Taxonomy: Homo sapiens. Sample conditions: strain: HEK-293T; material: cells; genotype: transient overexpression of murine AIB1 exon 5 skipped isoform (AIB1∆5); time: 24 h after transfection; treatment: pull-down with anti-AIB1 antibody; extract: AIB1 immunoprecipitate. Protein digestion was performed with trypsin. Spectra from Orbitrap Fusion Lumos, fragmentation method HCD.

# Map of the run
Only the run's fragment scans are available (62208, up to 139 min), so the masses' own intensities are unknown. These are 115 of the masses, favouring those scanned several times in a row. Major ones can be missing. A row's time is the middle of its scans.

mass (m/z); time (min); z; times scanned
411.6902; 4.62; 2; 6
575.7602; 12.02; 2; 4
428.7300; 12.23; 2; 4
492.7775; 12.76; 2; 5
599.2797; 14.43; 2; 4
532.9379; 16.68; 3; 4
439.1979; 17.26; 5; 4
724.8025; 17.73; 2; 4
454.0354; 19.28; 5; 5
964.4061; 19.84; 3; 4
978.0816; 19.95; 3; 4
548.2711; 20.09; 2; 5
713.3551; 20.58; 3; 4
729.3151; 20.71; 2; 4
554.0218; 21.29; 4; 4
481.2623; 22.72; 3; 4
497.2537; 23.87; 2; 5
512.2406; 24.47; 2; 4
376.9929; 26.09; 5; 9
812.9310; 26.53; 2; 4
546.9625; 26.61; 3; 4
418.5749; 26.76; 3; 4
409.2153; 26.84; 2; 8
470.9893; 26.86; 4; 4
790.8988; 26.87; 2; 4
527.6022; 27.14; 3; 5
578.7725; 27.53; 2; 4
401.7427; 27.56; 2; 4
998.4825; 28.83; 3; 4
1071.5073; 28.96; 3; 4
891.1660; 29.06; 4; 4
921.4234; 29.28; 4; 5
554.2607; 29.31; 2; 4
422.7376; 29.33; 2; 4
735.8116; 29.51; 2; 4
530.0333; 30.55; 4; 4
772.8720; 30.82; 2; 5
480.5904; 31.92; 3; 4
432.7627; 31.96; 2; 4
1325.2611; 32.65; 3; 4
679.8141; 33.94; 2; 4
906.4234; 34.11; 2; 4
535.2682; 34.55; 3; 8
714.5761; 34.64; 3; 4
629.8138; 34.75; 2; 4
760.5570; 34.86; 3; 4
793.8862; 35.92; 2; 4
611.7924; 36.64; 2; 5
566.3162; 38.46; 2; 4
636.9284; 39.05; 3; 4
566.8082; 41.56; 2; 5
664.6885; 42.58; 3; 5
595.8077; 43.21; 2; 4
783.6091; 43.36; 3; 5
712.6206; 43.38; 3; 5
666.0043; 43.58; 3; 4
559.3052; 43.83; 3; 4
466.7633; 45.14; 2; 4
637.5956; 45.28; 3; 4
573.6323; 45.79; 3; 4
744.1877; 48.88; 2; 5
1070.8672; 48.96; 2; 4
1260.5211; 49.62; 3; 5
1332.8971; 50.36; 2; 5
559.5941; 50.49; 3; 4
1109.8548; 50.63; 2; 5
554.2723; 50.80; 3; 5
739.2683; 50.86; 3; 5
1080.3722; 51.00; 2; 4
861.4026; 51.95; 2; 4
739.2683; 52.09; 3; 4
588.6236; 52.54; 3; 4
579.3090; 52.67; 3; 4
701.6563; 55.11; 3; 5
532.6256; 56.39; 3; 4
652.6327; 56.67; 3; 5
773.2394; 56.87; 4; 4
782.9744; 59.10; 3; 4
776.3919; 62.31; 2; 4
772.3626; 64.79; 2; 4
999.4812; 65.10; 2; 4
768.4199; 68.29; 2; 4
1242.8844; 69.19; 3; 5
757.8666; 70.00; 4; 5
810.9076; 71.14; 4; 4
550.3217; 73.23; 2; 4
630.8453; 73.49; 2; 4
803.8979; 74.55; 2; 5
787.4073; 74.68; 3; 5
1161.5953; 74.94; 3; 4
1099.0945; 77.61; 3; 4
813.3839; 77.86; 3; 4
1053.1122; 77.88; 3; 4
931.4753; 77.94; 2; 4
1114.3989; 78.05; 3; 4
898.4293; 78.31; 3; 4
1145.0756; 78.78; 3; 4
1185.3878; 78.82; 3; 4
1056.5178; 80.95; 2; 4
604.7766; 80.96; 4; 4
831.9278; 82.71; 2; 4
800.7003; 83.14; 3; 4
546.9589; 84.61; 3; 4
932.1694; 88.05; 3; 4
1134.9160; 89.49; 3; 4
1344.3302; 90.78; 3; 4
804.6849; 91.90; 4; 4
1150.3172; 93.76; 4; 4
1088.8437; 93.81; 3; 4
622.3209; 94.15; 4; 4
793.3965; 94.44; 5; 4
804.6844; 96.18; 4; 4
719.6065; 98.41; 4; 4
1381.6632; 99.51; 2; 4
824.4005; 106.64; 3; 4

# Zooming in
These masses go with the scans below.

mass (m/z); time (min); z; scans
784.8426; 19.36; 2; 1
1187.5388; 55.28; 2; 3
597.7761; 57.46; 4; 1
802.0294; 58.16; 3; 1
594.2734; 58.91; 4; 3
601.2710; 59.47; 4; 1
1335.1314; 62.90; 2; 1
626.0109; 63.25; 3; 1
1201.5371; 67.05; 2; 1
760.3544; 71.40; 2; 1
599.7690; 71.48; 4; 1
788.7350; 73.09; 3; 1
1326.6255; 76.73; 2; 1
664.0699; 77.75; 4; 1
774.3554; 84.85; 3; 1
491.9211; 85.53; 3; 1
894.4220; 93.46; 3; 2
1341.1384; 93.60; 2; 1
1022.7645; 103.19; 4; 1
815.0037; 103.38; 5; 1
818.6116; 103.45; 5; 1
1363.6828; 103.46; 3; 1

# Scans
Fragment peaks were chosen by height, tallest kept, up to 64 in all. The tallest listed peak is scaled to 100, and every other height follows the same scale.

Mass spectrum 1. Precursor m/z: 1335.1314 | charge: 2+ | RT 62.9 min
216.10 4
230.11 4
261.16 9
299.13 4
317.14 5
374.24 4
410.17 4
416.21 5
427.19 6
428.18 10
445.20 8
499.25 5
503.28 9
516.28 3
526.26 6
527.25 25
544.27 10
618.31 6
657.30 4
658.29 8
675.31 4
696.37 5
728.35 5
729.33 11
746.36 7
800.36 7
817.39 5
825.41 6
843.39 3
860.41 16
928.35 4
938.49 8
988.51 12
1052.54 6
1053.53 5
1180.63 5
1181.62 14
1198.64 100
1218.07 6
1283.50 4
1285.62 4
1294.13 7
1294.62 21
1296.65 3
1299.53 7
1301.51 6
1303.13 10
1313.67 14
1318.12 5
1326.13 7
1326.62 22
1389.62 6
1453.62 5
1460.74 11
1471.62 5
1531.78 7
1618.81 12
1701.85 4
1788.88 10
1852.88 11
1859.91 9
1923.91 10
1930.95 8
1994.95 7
Sequence: QSTQVMAASM[+15.9949]SAFDPLKNQDEINK
Conf.: 0.99
Could also be: nothing close
Fragment matches: b2 (216.10), int TQ (230.11), y2 (261.16), b3-H2O (299.13), b3 (317.14), y3 (374.24), int STQV (416.21), b4-H2O (427.19), b4-NH3 (428.18), b4 (445.20), y4 (503.28), a5 (516.28), b5-H2O (526.26), b5-NH3 (527.25), b5 (544.27), y5 (618.31), b6-H2O (657.30), b6-NH3 (658.29), b6 (675.31), int PLKNQD (696.37), b7-NH3 (729.33), b8-NH3 (800.36), b8 (817.39), y7-NH3 (843.39), y7 (860.41), y8 (988.51), y10-H2O (1180.63), y10-NH3 (1181.62), y10 (1198.64), y11-NH3 (1296.65), precursor-CH4SO^2 (1303.13), y11 (1313.67), precursor-H2O^2 (1326.13), precursor-NH3^2 (1326.62), b14-H2O (1453.62), y12 (1460.74), b14 (1471.62), y13 (1531.78), y14 (1618.81), y15-CH4SO (1701.85), y16-CH4SO (1788.88), y16 (1852.88), y17-CH4SO (1859.91), y18-CH4SO (1930.95), y18 (1994.95)

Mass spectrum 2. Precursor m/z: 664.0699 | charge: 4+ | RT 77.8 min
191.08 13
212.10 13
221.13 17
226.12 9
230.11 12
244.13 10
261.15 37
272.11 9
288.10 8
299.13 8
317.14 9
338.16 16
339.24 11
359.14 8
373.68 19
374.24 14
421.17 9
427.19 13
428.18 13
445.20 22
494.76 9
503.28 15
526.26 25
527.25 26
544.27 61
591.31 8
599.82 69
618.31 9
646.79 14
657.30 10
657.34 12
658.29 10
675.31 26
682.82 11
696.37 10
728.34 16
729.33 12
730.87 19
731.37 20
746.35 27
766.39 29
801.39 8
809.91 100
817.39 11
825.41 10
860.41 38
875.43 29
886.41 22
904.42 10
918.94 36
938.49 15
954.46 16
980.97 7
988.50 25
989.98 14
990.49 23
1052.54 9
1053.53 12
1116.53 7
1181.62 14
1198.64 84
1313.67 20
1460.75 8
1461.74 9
Compared with scan 1, the neutral mass is about 16.00 Da lighter. The peaks in common include that scan's y3, y4, y5, y7, y8, y10, y11 and y12.
Sequence: QSTQVMAASMSAFDPLKNQDEINK
Conf.: 0.99
Could also be: nothing close
Fragment matches: int TQ-H2O (212.10), int TQ (230.11), y2-NH3 (244.13), y2 (261.15), b3-H2O (299.13), b3 (317.14), int PLK (339.24), y3 (374.24), int SAFD (421.17), b4-H2O (427.19), b4-NH3 (428.18), b4 (445.20), y8^2 (494.76), y4 (503.28), b5-H2O (526.26), b5-NH3 (527.25), b5 (544.27), y10-NH3^2 (591.31), y10^2 (599.82), y5 (618.31), b6-H2O (657.30), y11^2 (657.34), b6-NH3 (658.29), b6 (675.31), int PLKNQD (696.37), b7-H2O (728.34), y12^2 (730.87), y12^2 M+1 (731.37), b7 (746.35), y13^2 (766.39), y14-NH3^2 (801.39), y14^2 (809.91), b8 (817.39), y7 (860.41), y15^2 (875.43), b9-H2O (886.41), b9 (904.42), y16^2 (918.94), y18-H2O^2 (980.97), y8 (988.50), y18^2 (989.98), y18^2 M+1 (990.49), y10-NH3 (1181.62), y10 (1198.64), y11 (1313.67), y12 (1460.75), y12 M+1 (1461.74)

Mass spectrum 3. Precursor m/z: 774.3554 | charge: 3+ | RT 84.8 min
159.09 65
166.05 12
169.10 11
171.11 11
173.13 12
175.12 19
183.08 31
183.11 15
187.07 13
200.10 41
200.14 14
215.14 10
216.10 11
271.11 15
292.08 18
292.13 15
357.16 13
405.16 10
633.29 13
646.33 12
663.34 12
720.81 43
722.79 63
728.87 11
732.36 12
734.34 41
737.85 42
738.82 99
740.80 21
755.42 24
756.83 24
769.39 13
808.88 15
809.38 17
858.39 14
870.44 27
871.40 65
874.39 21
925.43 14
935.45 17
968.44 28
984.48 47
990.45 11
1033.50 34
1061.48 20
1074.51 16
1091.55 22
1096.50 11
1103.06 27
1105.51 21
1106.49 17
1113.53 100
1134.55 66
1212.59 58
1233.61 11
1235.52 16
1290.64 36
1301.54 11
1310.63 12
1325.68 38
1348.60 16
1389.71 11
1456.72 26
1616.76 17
Sequence: AQWSTMC[+57.0215]MLVELHTQSQDR
Conf.: 0.99
Could also be: nothing close
Fragment matches: Imm-W (159.09), y1 (175.12), b2-NH3 (183.08), b2 (200.10), int QS (216.10), int MC[+57.0215] (292.08), int C[+57.0215]ML (405.16), y5 (633.29), y11^2 (663.34), y12^2 (728.87), y6 (734.34), y13^2 (808.88), y13^2 M+1 (809.38), y7 (871.40), y14^2 (874.39), y16^2 (968.44), y8 (984.48), y17^2 (1061.48), y9-NH3 (1096.50), y9 (1113.53), y10 (1212.59), y11 (1325.68), y12 (1456.72), y13 (1616.76)

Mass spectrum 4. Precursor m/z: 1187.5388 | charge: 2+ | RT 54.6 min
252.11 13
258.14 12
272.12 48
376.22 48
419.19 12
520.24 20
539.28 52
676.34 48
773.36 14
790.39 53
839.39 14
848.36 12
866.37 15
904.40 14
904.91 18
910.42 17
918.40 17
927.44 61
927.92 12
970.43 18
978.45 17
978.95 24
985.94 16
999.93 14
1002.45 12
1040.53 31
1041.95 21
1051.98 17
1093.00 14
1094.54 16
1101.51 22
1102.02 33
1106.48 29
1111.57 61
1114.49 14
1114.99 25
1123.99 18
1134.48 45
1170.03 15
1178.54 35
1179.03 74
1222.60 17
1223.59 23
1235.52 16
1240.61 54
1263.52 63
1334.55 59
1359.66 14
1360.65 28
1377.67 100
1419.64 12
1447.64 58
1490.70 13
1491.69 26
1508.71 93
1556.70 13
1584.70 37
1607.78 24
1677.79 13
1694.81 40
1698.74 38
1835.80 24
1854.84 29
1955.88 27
Sequence: GDVFTC[+57.0215]SVMHEALHNHYTQK
Conf.: 0.99
Could also be: nothing close
Fragment matches: int HN (252.11), y2-NH3 (258.14), b3 (272.12), y3 (376.22), b4 (419.19), b5 (520.24), y4 (539.28), y5 (676.34), y6-NH3 (773.36), y6 (790.39), y14-NH3^2 (839.39), b8-H2O (848.36), b8 (866.37), y7-NH3 (910.42), b16^2 (918.40), y7 (927.44), y15^2 (927.92), y16^2 (978.45), y16^2 M+1 (978.95), b17^2 (999.93), y8 (1040.53), b18-NH3^2 (1041.95), y17^2 (1051.98), y18-NH3^2 (1093.00), y9-NH3 (1094.54), y18^2 (1101.51), y18^2 M+1 (1102.02), a10 (1106.48), y9 (1111.57), b19^2 (1114.49), b19^2 M+1 (1114.99), b10 (1134.48), precursor-H2O^2 (1178.54), precursor-NH3^2 (1179.03), y10-H2O (1222.60), y10-NH3 (1223.59), a11 (1235.52), y10 (1240.61), b11 (1263.52), b12 (1334.55), y11-H2O (1359.66), y11-NH3 (1360.65), y11 (1377.67), a13 (1419.64), b13 (1447.64), y12-H2O (1490.70), y12-NH3 (1491.69), y12 (1508.71), a14 (1556.70), b14 (1584.70), y13 (1607.78), y14-NH3 (1677.79), y14 (1694.81), b15 (1698.74), b16 (1835.80), y15 (1854.84), y16 (1955.88)

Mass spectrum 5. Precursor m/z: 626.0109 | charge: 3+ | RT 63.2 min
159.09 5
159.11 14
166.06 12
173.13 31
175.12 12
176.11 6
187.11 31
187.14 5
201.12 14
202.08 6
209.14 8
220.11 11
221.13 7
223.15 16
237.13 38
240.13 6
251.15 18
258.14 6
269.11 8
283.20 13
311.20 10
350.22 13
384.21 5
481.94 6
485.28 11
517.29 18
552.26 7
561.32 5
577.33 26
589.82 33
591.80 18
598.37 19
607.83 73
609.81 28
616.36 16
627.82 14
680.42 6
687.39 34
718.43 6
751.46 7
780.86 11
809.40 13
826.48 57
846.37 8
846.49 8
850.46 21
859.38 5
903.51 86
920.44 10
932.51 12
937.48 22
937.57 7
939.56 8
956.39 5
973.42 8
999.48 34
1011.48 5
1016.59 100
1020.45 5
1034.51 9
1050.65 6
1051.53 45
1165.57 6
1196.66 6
Sequence: RIQSLLDIQEKEFEK
Conf.: 0.99
Could also be: nothing close
Fragment matches: y2-H2O (258.14), b4 (485.28), y4 (552.26), b5 (598.37), y6 (809.40), b7 (826.48), y7-NH3 (920.44), b8 (939.56), y9 (1165.57), b10 (1196.66)

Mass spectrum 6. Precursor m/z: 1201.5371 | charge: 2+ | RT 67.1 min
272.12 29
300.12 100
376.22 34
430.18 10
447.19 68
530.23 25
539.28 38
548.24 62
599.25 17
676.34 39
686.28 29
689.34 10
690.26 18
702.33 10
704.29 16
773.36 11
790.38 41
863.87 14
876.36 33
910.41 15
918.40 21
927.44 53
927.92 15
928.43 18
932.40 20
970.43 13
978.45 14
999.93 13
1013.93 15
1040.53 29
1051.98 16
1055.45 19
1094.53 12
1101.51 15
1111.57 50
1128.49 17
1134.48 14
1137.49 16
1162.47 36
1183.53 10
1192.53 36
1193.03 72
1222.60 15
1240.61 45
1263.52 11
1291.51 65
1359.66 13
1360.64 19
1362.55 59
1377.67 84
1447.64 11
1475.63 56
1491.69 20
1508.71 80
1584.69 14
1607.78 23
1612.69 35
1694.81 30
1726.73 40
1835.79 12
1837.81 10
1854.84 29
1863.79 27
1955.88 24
Relative to scan 4, this peptide measures about 28.00 Da heavier. Recurring here: that scan's y13, y14, y15, y15^2, y16, y16^2, y17^2 and y18^2. Moved by the same mass: that scan's b3 to 300.12, b4 to 447.19, b5 to 548.24, b10 to 1162.47, b11 to 1291.51.
Sequence: [+27.9949]-GDVFTC[+57.0215]SVMHEALHNHYTQK
Conf.: 0.85
Could also be: nothing close
Fragment matches: a3 (272.12), b3 (300.12), y3 (376.22), b4 (447.19), b5-H2O (530.23), y4 (539.28), b5 (548.24), y5 (676.34), y11^2 (689.34), b6-H2O (690.26), y6-NH3 (773.36), y6 (790.38), b15^2 (863.87), b8-H2O (876.36), y7-NH3 (910.41), y7 (927.44), y15^2 (927.92), b16^2 (932.40), y16^2 (978.45), b17^2 (1013.93), y8 (1040.53), y17^2 (1051.98), b18-H2O^2 (1055.45), y18^2 (1101.51), y9 (1111.57), b19^2 (1128.49), a10 (1134.48), b10 (1162.47), precursor-H2O^2 (1192.53), precursor-NH3^2 (1193.03), y10-H2O (1222.60), y10 (1240.61), a11 (1263.52), b11 (1291.51), y11-H2O (1359.66), y11-NH3 (1360.64), b12 (1362.55), y11 (1377.67), a13 (1447.64), b13 (1475.63), y12-NH3 (1491.69), y12 (1508.71), a14 (1584.69), y13 (1607.78), b14 (1612.69), y14 (1694.81), b15 (1726.73), a16 (1835.79), y15-NH3 (1837.81), y15 (1854.84), b16 (1863.79), y16 (1955.88)

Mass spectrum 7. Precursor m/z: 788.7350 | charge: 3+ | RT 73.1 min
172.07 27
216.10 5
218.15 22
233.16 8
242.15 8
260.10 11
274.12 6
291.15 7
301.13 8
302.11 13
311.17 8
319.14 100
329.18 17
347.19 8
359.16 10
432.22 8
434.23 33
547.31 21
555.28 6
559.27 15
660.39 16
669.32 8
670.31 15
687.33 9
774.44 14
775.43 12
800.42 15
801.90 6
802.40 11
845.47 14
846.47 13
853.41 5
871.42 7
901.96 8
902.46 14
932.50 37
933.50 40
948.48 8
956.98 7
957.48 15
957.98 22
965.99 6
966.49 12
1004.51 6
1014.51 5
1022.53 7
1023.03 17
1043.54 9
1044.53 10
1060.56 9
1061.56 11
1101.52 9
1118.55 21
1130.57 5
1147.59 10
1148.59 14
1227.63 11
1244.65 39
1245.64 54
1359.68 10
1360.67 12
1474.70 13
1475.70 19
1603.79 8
Sequence: C[+57.0215]ITRDLKWGTPVPLEGFEDK isolated at M+3
Conf.: 0.35
Could also be: nothing close
Fragment matches: b2 (274.12), y14^2 (801.90), y14^2 M+1 (802.40), y18^2 (1044.53), b9 (1130.57), y13 (1474.70), y13 M+1 (1475.70)

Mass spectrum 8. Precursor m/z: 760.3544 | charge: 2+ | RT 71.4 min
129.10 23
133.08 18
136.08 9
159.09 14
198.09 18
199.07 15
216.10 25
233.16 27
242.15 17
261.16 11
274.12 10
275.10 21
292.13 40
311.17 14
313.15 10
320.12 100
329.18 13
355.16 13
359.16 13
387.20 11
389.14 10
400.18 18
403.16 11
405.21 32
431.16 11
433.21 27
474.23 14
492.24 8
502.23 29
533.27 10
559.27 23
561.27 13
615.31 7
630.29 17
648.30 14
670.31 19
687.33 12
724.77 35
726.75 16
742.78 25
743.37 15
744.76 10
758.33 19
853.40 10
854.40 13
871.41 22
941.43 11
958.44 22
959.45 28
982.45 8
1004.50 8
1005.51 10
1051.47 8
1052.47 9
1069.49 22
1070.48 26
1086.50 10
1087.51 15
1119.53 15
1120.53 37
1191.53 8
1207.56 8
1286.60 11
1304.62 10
Sequence: AVDFSGHDLGSC[+57.0215]VR
Conf.: 0.55
Could also be: nothing close
Fragment matches: a4 (405.21), b4 (433.21), b5-H2O (502.23), y9-H2O (982.45), y10-H2O (1069.49), y10-NH3 (1070.48), b11 (1086.50), y10 (1087.51)

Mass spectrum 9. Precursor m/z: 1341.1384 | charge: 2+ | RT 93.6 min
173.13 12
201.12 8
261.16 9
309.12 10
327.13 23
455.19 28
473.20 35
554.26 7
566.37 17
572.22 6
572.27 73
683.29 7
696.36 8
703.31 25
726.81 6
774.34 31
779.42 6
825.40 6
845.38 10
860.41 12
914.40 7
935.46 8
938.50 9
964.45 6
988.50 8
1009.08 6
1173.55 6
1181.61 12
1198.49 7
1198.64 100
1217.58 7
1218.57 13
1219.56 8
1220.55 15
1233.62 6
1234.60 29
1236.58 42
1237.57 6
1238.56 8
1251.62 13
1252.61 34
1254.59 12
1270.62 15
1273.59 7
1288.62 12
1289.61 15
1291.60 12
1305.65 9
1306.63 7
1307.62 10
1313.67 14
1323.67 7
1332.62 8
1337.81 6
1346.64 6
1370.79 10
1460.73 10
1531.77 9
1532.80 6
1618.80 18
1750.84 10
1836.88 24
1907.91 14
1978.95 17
Against scan 2, the neutral mass is about 28.01 Da heavier. Shared peaks include that scan's y2, y7, y8, y10, y11 and y12. Moved by the same mass: that scan's b8 to 845.38.
Sequence: [+27.9949]-QSTQVMAASMSAFDPLKNQDEINK
Conf.: 0.90
Could also be: nothing close
Fragment matches: y2 (261.16), b3-H2O (327.13), b4-H2O (455.19), b4 (473.20), b5-H2O (554.26), b5 (572.27), int PLKNQD (696.36), b6 (703.31), b7 (774.34), b8 (845.38), y7 (860.41), b9-H2O (914.40), y8 (988.50), y10-NH3 (1181.61), y10 (1198.64), y23-NH3^2 (1254.59), y11 (1313.67), precursor-NH3^2 (1332.62), y12 (1460.73), y13 (1531.77), y14 (1618.80), y16 (1836.88), y17 (1907.91), y18 (1978.95)

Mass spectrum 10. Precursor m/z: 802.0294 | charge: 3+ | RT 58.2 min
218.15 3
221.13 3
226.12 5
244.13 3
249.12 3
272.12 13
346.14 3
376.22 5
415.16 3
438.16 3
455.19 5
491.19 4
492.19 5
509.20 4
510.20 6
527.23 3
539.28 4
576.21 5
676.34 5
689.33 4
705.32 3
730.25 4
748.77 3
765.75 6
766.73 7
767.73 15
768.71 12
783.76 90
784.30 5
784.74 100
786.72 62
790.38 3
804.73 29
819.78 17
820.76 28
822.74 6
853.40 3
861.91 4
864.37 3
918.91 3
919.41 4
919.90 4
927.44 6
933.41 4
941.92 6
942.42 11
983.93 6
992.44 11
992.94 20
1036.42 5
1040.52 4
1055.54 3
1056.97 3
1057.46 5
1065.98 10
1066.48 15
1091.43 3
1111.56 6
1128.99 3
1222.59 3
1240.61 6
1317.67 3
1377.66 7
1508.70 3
Sequence: no confident match

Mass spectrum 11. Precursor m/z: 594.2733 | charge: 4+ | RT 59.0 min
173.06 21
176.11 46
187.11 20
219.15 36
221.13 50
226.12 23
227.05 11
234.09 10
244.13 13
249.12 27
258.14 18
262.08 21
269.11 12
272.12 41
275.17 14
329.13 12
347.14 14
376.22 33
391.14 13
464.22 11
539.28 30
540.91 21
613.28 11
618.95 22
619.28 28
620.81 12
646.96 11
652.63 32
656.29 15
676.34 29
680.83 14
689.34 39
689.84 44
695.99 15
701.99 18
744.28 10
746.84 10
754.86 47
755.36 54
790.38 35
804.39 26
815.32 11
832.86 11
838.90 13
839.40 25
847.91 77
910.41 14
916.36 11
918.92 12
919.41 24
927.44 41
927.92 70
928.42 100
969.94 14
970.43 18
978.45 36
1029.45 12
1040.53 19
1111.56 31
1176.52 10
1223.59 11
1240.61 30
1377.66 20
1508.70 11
The same neutral mass as scan 4, in a different charge state, but 4 min later. Shared peaks include that scan's y7, y8, y9, y10, y11, y12, y15^2 and y16^2.
Sequence: GDVFTC[+57.0215]SVMHEALHNHYTQK
Conf.: 0.99
Could also be: nothing close
Fragment matches: b2 (173.06), int SV (187.11), int FT-CO (221.13), y5^3 (226.12), int TC[+57.0215]-CO (234.09), a3 (244.13), int FT (249.12), y2-NH3 (258.14), int TC[+57.0215] (262.08), int MH (269.11), b3 (272.12), y2 (275.17), int C[+57.0215]SV-H2O (329.13), int C[+57.0215]SV (347.14), y3 (376.22), y7^2 (464.22), y4 (539.28), y15^3 (618.95), y15^3 M+1 (619.28), y10^2 (620.81), y16^3 (652.63), y5 (676.34), y11-NH3^2 (680.83), y11^2 (689.34), y11^2 M+1 (689.84), y12^2 (754.86), y12^2 M+1 (755.36), y6 (790.38), y13^2 (804.39), y14-H2O^2 (838.90), y14-NH3^2 (839.40), y14^2 (847.91), y7-NH3 (910.41), y15-H2O^2 (918.92), y15-NH3^2 (919.41), y7 (927.44), y15^2 (927.92), y15^2 M+1 (928.42), y16-NH3^2 (969.94), y16-NH3^2 M+1 (970.43), y16^2 (978.45), y8 (1040.53), y9 (1111.56), y10-NH3 (1223.59), y10 (1240.61), y11 (1377.66), y12 (1508.70)

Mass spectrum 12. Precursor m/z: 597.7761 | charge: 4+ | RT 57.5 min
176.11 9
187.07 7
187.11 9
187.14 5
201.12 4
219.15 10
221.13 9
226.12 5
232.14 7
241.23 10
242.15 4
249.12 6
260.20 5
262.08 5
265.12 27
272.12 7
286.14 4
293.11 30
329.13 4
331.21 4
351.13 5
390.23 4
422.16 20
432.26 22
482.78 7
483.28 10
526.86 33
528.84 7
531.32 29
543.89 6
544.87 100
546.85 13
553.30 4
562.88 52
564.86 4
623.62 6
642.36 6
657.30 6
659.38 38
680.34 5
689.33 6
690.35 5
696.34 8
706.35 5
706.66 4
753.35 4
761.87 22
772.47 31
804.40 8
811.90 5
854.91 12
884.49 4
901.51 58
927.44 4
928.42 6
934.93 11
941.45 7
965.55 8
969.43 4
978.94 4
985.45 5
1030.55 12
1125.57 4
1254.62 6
Sequence: no reliable match

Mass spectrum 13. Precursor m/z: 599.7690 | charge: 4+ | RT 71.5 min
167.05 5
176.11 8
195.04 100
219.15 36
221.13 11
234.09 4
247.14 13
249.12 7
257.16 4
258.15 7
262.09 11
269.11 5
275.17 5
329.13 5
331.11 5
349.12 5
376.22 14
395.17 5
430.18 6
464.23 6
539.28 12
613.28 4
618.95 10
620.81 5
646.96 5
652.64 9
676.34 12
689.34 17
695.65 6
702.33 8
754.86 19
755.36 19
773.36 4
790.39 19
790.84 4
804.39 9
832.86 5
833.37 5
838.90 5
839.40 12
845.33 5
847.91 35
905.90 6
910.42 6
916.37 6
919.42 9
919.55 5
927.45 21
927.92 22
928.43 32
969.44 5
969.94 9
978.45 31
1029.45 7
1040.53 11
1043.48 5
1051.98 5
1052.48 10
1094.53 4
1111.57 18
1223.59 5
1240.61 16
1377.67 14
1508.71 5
Relative to scan 11, this peptide measures about 21.98 Da heavier. Shared peaks include scan 11's y12, y12^2, y13^2, y14^2, y15^2, y15^3, y16^2 and y16^3. Moved by the same mass: scan 11's b2 to 195.04.
Sequence: GDVFTC[+57.0215]SVMHEALHNHYTQK with a sodium ion in place of a proton (+21.982 Da); the site is not settled
Conf.: 0.90
Could also be: nothing close
Fragment matches: a2 (167.05), b2 (195.04), int VF-CO (219.15), int FT-CO (221.13), int TC[+57.0215]-CO (234.09), int VF (247.14), int FT (249.12), y2-H2O (257.16), y2-NH3 (258.15), int TC[+57.0215] (262.09), int MH (269.11), y2 (275.17), int TC[+57.0215]S-H2O (331.11), int TC[+57.0215]S (349.12), y3 (376.22), y7^2 (464.23), y4 (539.28), y15^3 (618.95), y10^2 (620.81), y16^3 (652.64), y5 (676.34), y11^2 (689.34), y12^2 (754.86), y12^2 M+1 (755.36), y6-NH3 (773.36), y6 (790.39), y13^2 (804.39), y14-H2O^2 (838.90), y14-NH3^2 (839.40), y14^2 (847.91), y7-NH3 (910.42), y15-NH3^2 (919.42), y7 (927.45), y15^2 (927.92), y15^2 M+1 (928.43), y16-H2O^2 (969.44), y16-NH3^2 (969.94), y16^2 (978.45), y8 (1040.53), y17-NH3^2 (1043.48), y17^2 (1051.98), y17^2 M+1 (1052.48), y9-NH3 (1094.53), y9 (1111.57), y10-NH3 (1223.59), y10 (1240.61), y11 (1377.67), y12 (1508.71)

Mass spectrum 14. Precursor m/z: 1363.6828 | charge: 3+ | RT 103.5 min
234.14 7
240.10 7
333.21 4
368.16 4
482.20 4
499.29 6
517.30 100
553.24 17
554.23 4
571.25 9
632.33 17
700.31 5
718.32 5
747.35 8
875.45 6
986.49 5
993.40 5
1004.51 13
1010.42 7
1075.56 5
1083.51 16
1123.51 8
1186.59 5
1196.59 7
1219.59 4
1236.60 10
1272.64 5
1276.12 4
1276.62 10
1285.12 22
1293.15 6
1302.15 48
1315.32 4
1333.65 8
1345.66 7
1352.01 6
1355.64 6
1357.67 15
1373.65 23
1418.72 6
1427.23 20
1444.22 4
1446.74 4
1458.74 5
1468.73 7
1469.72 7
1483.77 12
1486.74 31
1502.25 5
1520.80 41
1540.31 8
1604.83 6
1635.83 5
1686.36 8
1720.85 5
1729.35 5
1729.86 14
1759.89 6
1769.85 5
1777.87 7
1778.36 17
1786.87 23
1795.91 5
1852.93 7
Sequence: EQQNAFYEILHLPNLTEEQRN[+0.9840]GFIQSLKDDPSVSK
Conf.: 0.95
Could also be: nothing close
Fragment matches: y2 (234.14), b2-H2O (240.10), y3 (333.21), b3-H2O (368.16), b4-H2O (482.20), y5-H2O (499.29), y5 (517.30), b5-H2O (553.24), b5 (571.25), y6 (632.33), b6-H2O (700.31), b6 (718.32), y7 (747.35), y8 (875.45), b8-NH3 (993.40), b8 (1010.42), y10 (1075.56), b9 (1123.51), y11-NH3 (1186.59), y21^2 (1196.59), b21-H2O^2 (1276.12), b21-NH3^2 (1276.62), b21^2 (1285.12), y23-H2O^2 (1293.15), y23^2 (1302.15), a11 (1345.66), b11-H2O (1355.64), precursor-H2O^3 (1357.67), b11 (1373.65), y25-NH3^2 (1418.72), y25^2 (1427.23), y13-NH3 (1446.74), a12 (1458.74), b12-H2O (1468.73), b12-H2O M+1 (1469.72), y26^2 (1483.77), b12 (1486.74), y14 (1520.80), y27^2 (1540.31), y28^2 (1604.83), y15 (1635.83), y29^2 (1686.36), b29-NH3^2 (1720.85), b29^2 (1729.35), b29^2 M+1 (1729.86), y30^2 (1759.89), b30-H2O^2 (1777.87), b30-NH3^2 (1778.36), b30^2 (1786.87)

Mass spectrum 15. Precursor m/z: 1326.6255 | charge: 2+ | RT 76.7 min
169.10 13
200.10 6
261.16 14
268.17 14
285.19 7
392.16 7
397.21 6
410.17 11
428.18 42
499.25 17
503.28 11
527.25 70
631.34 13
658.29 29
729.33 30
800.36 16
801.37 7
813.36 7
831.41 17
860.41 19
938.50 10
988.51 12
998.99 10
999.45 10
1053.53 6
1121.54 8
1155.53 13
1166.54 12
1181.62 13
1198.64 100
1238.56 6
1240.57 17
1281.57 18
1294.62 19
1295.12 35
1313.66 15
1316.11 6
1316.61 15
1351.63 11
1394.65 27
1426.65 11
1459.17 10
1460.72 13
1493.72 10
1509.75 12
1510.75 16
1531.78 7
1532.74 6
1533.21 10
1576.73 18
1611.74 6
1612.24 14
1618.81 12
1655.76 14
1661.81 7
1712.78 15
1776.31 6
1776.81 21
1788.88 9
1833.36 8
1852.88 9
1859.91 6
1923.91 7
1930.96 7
Compared with scan 1, the neutral mass is about 17.01 Da lighter. Shared peaks include that scan's y4, y7, y8, y10, y11, y13, y14 and y16. Shifted by that mass: scan 1's b6 to 658.29, b8 to 800.36.
Sequence: [-17.0265]-QSTQVMAASM[+15.9949]SAFDPLKNQDEINK
Conf.: 0.90
Could also be: nothing close
Fragment matches: y2 (261.16), b4-H2O (410.17), b4 (428.18), a5 (499.25), y4 (503.28), b5 (527.25), b6 (658.29), b7 (729.33), b8 (800.36), y7 (860.41), y8 (988.51), y10-NH3 (1181.62), y10 (1198.64), precursor-CH4SO^2 (1294.62), precursor-CH4SO^2 M+1 (1295.12), y11 (1313.66), y13 (1531.78), y14 (1618.81), y16-CH4SO (1788.88), y16 (1852.88), y17-CH4SO (1859.91), y17 (1923.91), y18-CH4SO (1930.96)

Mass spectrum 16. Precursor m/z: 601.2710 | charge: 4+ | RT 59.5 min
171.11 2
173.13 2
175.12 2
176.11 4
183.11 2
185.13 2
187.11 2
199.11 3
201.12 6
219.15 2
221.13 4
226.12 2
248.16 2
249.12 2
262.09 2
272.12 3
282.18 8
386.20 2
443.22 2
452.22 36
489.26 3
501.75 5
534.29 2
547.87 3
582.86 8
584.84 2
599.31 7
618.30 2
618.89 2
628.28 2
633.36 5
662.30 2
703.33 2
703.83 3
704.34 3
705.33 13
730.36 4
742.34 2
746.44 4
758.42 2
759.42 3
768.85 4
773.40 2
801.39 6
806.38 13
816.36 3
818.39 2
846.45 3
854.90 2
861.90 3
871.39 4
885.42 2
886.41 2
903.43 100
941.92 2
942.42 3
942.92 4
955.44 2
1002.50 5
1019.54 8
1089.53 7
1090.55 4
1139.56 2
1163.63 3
Sequence: GDVFTC[+57.0215]SVMHEALHNHYT[+27.9949]QK
Conf.: 0.30
Could also be: GDVFTC[+57.0215]SVMHEALHNHYTQK[+27.9949] (0.10)
Fragment matches, taking the likeliest candidate: b3 (272.12), y3-H2O (386.20), y15^3 (628.28), y11^2 (703.33), y11^2 M+1 (703.83), y5 (704.34), y12^2 (768.85), y14^2 (861.90), y15^2 (941.92), y15^2 M+1 (942.42), y15^2 M+2 (942.92), y7 (955.44), y9 (1139.56)

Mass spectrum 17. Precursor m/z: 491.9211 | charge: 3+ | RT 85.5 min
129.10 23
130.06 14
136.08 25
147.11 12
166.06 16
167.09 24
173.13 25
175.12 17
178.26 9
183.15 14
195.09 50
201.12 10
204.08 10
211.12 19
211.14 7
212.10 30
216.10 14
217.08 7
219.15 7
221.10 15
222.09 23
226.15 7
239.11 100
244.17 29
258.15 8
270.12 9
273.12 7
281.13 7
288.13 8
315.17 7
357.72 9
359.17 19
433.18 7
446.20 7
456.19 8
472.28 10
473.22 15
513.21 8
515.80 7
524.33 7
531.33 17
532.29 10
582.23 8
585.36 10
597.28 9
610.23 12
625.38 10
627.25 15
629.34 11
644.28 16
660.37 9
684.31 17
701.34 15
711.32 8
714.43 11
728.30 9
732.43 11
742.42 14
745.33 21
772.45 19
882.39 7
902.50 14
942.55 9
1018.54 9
Sequence: EWTDGLFTHVLR
Conf.: 0.90
Could also be: nothing close
Fragment matches: y1 (175.12), a2 (288.13), y4 (524.33), y5 (625.38), y6 (772.45), y8 (942.55)

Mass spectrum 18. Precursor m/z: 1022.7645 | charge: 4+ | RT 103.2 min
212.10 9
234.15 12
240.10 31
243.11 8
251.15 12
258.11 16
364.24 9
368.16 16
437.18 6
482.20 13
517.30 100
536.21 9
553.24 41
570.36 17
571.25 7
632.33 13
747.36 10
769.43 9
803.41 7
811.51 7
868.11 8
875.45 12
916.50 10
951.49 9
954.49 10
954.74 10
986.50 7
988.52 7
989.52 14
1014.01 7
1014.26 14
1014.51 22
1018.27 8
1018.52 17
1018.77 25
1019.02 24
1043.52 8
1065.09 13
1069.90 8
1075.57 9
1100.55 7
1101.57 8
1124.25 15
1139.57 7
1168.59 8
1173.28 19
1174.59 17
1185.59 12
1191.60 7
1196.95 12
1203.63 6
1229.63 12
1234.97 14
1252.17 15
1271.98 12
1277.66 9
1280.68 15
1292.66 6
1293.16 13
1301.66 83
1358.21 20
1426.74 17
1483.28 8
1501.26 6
Compared with scan 14, the neutral mass is about 1.00 Da lighter. Shared peaks include scan 14's b5, y2, y5, y6, y7, y8 and y10. Shifted by that mass, divided by the ion's charge: scan 14's y23^2 to 1301.66, y25^2 to 1426.74, y26^2 to 1483.28.
Sequence: EQQNAFYEILHLPNLTEEQRNGFIQSLKDDPSVSK
Conf.: 0.99
Could also be: nothing close
Fragment matches: int PN (212.10), y2 (234.15), b2-H2O (240.10), int QN (243.11), int LH (251.15), b2 (258.11), int ILH (364.24), b3-H2O (368.16), b4-H2O (482.20), y5 (517.30), b5-H2O (553.24), b5 (571.25), y6 (632.33), y7 (747.36), y23^3 (868.11), y8 (875.45), y25^3 (951.49), precursor-H2O^4 (1018.27), precursor-NH3^4 (1018.52), precursor-NH3^4 M+1 (1018.77), precursor-NH3^4 M+2 (1019.02), y28^3 (1069.90), y10 (1075.57), y29^3 (1124.25), y20^2 (1139.57), y30^3 (1173.28), y31^3 (1196.95), y11 (1203.63), y32^3 (1234.97), y33^3 (1277.66), y23-H2O^2 (1292.66), y23-NH3^2 (1293.16), y23^2 (1301.66), y24^2 (1358.21), y25^2 (1426.74), y26^2 (1483.28)

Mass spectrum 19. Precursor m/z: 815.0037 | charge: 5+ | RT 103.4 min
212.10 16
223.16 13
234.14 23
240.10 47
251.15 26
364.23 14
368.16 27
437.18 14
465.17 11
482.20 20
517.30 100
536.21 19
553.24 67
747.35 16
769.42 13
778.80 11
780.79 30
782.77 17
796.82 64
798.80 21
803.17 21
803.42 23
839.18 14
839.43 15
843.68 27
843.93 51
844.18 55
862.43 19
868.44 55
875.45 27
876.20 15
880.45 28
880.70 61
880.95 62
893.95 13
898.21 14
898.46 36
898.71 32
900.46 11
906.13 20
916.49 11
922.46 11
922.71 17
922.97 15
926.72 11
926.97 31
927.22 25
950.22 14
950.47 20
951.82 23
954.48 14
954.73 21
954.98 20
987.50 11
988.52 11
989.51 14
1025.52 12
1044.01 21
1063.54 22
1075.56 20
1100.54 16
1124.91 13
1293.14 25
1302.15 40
Sequence: EQQNAFYEILHLPN[-17.0265]LTEEQRNGFIQSLKDDPSVSK
Conf.: 0.10
Could also be: EQQNAFYEILHLPNLTEEQRN[-17.0265]GFIQSLKDDPSVSK (0.10); EQQNAFYEILHLPNLTEEQ[-17.0265]RNGFIQSLKDDPSVSK (0.05); EQQNAFYEILHLPNLTEEQRNGFIQ[-17.0265]SLKDDPSVSK (0.05)
Fragment matches, taking the likeliest candidate: y2 (234.14), b2-H2O (240.10), int ILH (364.23), b3-H2O (368.16), b4-H2O (482.20), y5 (517.30), b5-H2O (553.24), y7 (747.35), y23^3 (862.43), y8 (875.45), y9 (988.52), y10 (1075.56), y23^2 (1293.14)

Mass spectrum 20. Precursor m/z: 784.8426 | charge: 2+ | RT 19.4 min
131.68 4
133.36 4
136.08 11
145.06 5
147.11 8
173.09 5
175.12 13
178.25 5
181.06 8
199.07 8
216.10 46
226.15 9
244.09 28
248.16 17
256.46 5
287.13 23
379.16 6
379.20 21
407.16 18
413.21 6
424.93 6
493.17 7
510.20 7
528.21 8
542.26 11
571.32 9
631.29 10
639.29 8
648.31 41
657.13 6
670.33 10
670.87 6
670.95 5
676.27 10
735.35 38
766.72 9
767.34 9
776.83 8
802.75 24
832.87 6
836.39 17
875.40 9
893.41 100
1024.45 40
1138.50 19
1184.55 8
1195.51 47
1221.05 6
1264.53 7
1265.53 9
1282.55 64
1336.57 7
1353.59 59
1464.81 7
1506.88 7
Sequence: SQASGNMGTSPSSMAR
Conf.: 0.99
Could also be: nothing close
Fragment matches: int SG (145.06), y1 (175.12), b2-NH3 (199.07), b2 (216.10), b3 (287.13), b6-NH3 (528.21), y6-NH3 (631.29), y6 (648.31), b7 (676.27), y7 (735.35), y8 (836.39), y9-H2O (875.40), y9 (893.41), y10 (1024.45), y11 (1138.50), y12 (1195.51), y13-H2O (1264.53), y13-NH3 (1265.53), y13 (1282.55), y14 (1353.59)

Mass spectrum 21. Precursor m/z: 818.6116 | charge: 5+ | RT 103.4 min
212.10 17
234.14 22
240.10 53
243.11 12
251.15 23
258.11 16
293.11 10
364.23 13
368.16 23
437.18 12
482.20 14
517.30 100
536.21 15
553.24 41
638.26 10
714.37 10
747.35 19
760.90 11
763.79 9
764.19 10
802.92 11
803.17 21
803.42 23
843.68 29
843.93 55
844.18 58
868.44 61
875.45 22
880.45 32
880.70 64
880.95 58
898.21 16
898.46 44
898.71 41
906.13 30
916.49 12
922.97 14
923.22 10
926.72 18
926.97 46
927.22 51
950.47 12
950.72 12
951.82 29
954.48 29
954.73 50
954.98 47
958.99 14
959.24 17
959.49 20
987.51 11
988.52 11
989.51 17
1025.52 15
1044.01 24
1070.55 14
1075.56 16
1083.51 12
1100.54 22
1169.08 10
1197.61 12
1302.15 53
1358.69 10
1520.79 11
Same neutral mass as scan 14, at another charge and at about the same time. Recurring here: that scan's y2, y5, y7, y8, y10, y14 and y23^2.
Sequence: EQQNAFYEILHLPNLTEEQRN[+0.9840]GFIQSLKDDPSVSK
Conf.: 0.65
Could also be: EQQNAFYEILHLPN[+0.9840]LTEEQRNGFIQSLKDDPSVSK (0.10)
Fragment matches, taking the likeliest candidate: y2 (234.14), b2-H2O (240.10), b2 (258.11), int ILH (364.23), b3-H2O (368.16), b4-H2O (482.20), y5 (517.30), b5-H2O (553.24), y7 (747.35), y14^2 (760.90), y23^3 (868.44), y8 (875.45), y24^3 (906.13), y25^3 (951.82), y9 (988.52), y26^3 (989.51), y10 (1075.56), y23^2 (1302.15), y24^2 (1358.69), y14 (1520.79)

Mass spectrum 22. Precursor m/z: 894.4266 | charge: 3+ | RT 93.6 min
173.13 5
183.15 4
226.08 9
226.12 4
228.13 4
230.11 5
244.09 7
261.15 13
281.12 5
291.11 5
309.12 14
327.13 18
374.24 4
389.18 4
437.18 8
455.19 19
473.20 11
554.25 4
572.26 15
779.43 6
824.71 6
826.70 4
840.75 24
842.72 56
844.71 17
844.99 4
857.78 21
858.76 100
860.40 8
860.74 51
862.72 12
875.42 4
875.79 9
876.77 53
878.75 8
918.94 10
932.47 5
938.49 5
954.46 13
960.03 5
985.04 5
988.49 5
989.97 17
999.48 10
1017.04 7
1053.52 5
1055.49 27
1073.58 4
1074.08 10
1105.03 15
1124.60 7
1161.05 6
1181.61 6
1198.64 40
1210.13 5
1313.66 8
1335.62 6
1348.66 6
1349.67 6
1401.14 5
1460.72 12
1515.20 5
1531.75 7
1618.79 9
The same neutral mass as scan 9, in a different charge state and at about the same time. Recurring here: scan 9's y2, y7, y8, y10, y11, y12, y13 and y14.
Sequence: [+27.9949]-QSTQVMAASMSAFDPLKNQDEINK
Conf.: 0.85
Could also be: nothing close
Fragment matches: b2-H2O (226.08), int AAS (230.11), b2 (244.09), y2 (261.15), b3-H2O (327.13), y3 (374.24), b4-H2O (455.19), b4 (473.20), b5-H2O (554.25), b5 (572.26), y7 (860.40), y15^2 (875.42), y16^2 (918.94), y17^2 (954.46), y8 (988.49), y18^2 (989.97), y19^2 (1055.49), y20^2 (1105.03), y10-NH3 (1181.61), y10 (1198.64), y11 (1313.66), y12 (1460.72), y13 (1531.75), y14 (1618.79)

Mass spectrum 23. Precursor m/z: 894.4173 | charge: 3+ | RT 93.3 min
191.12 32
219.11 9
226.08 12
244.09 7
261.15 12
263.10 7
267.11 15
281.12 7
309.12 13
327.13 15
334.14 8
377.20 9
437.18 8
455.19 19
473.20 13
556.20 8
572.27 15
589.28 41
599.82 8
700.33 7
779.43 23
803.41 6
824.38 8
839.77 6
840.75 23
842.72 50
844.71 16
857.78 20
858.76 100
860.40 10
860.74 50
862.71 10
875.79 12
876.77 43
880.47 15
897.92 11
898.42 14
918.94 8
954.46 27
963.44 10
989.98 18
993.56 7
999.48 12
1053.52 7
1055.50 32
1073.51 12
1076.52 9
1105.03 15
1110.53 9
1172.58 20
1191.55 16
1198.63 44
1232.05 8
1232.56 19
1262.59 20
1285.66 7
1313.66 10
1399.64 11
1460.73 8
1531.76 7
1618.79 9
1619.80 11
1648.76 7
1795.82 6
The same precursor as scan 22 and at about the same time. Shared peaks include that scan's y12, y13, y14, y16^2, y17^2, y18^2, y19^2 and y20^2.
Sequence: [+27.9949]-QSTQVMAASMSAFDPLKNQDEINK
Conf.: 0.85
Could also be: nothing close
Fragment matches: b2-H2O (226.08), b2 (244.09), y2 (261.15), b3-H2O (327.13), int AFD (334.14), b4-H2O (455.19), b4 (473.20), b5 (572.27), y10^2 (599.82), y7 (860.40), y16^2 (918.94), y17^2 (954.46), y18^2 (989.98), y19^2 (1055.50), y20^2 (1105.03), y10 (1198.63), y11 (1313.66), y12 (1460.73), y13 (1531.76), y14 (1618.79), y14 M+1 (1619.80)

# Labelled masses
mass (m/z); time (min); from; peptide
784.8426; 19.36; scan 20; SQASGNMGTSPSSMAR
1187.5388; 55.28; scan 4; GDVFTC[+57.0215]SVMHEALHNHYTQK
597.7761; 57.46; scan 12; no label
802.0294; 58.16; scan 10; no label
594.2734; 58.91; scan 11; GDVFTC[+57.0215]SVMHEALHNHYTQK
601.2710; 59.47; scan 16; GDVFTC[+57.0215]SVMHEALHNHYT[+27.9949]QK (only a guess)
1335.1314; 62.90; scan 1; QSTQVMAASM[+15.9949]SAFDPLKNQDEINK
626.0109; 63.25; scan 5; RIQSLLDIQEKEFEK
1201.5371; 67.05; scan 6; [+27.9949]-GDVFTC[+57.0215]SVMHEALHNHYTQK
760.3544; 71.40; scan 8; AVDFSGHDLGSC[+57.0215]VR (uncertain)
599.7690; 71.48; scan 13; GDVFTC[+57.0215]SVMHEALHNHYTQK plus a sodium ion in place of a proton (+21.982 Da), site not determined
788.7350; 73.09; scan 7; C[+57.0215]ITRDLKWGTPVPLEGFEDK isolated at M+3 (only a guess)
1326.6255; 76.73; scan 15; [-17.0265]-QSTQVMAASM[+15.9949]SAFDPLKNQDEINK
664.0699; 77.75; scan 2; QSTQVMAASMSAFDPLKNQDEINK
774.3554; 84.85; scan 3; AQWSTMC[+57.0215]MLVELHTQSQDR
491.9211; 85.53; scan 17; EWTDGLFTHVLR
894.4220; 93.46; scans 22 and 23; [+27.9949]-QSTQVMAASMSAFDPLKNQDEINK
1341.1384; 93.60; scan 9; [+27.9949]-QSTQVMAASMSAFDPLKNQDEINK
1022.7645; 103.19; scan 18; EQQNAFYEILHLPNLTEEQRNGFIQSLKDDPSVSK
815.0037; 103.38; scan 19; EQQNAFYEILHLPN[-17.0265]LTEEQRNGFIQSLKDDPSVSK (only a guess)
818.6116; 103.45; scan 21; EQQNAFYEILHLPNLTEEQRN[+0.9840]GFIQSLKDDPSVSK (uncertain)
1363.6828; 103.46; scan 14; EQQNAFYEILHLPNLTEEQRN[+0.9840]GFIQSLKDDPSVSK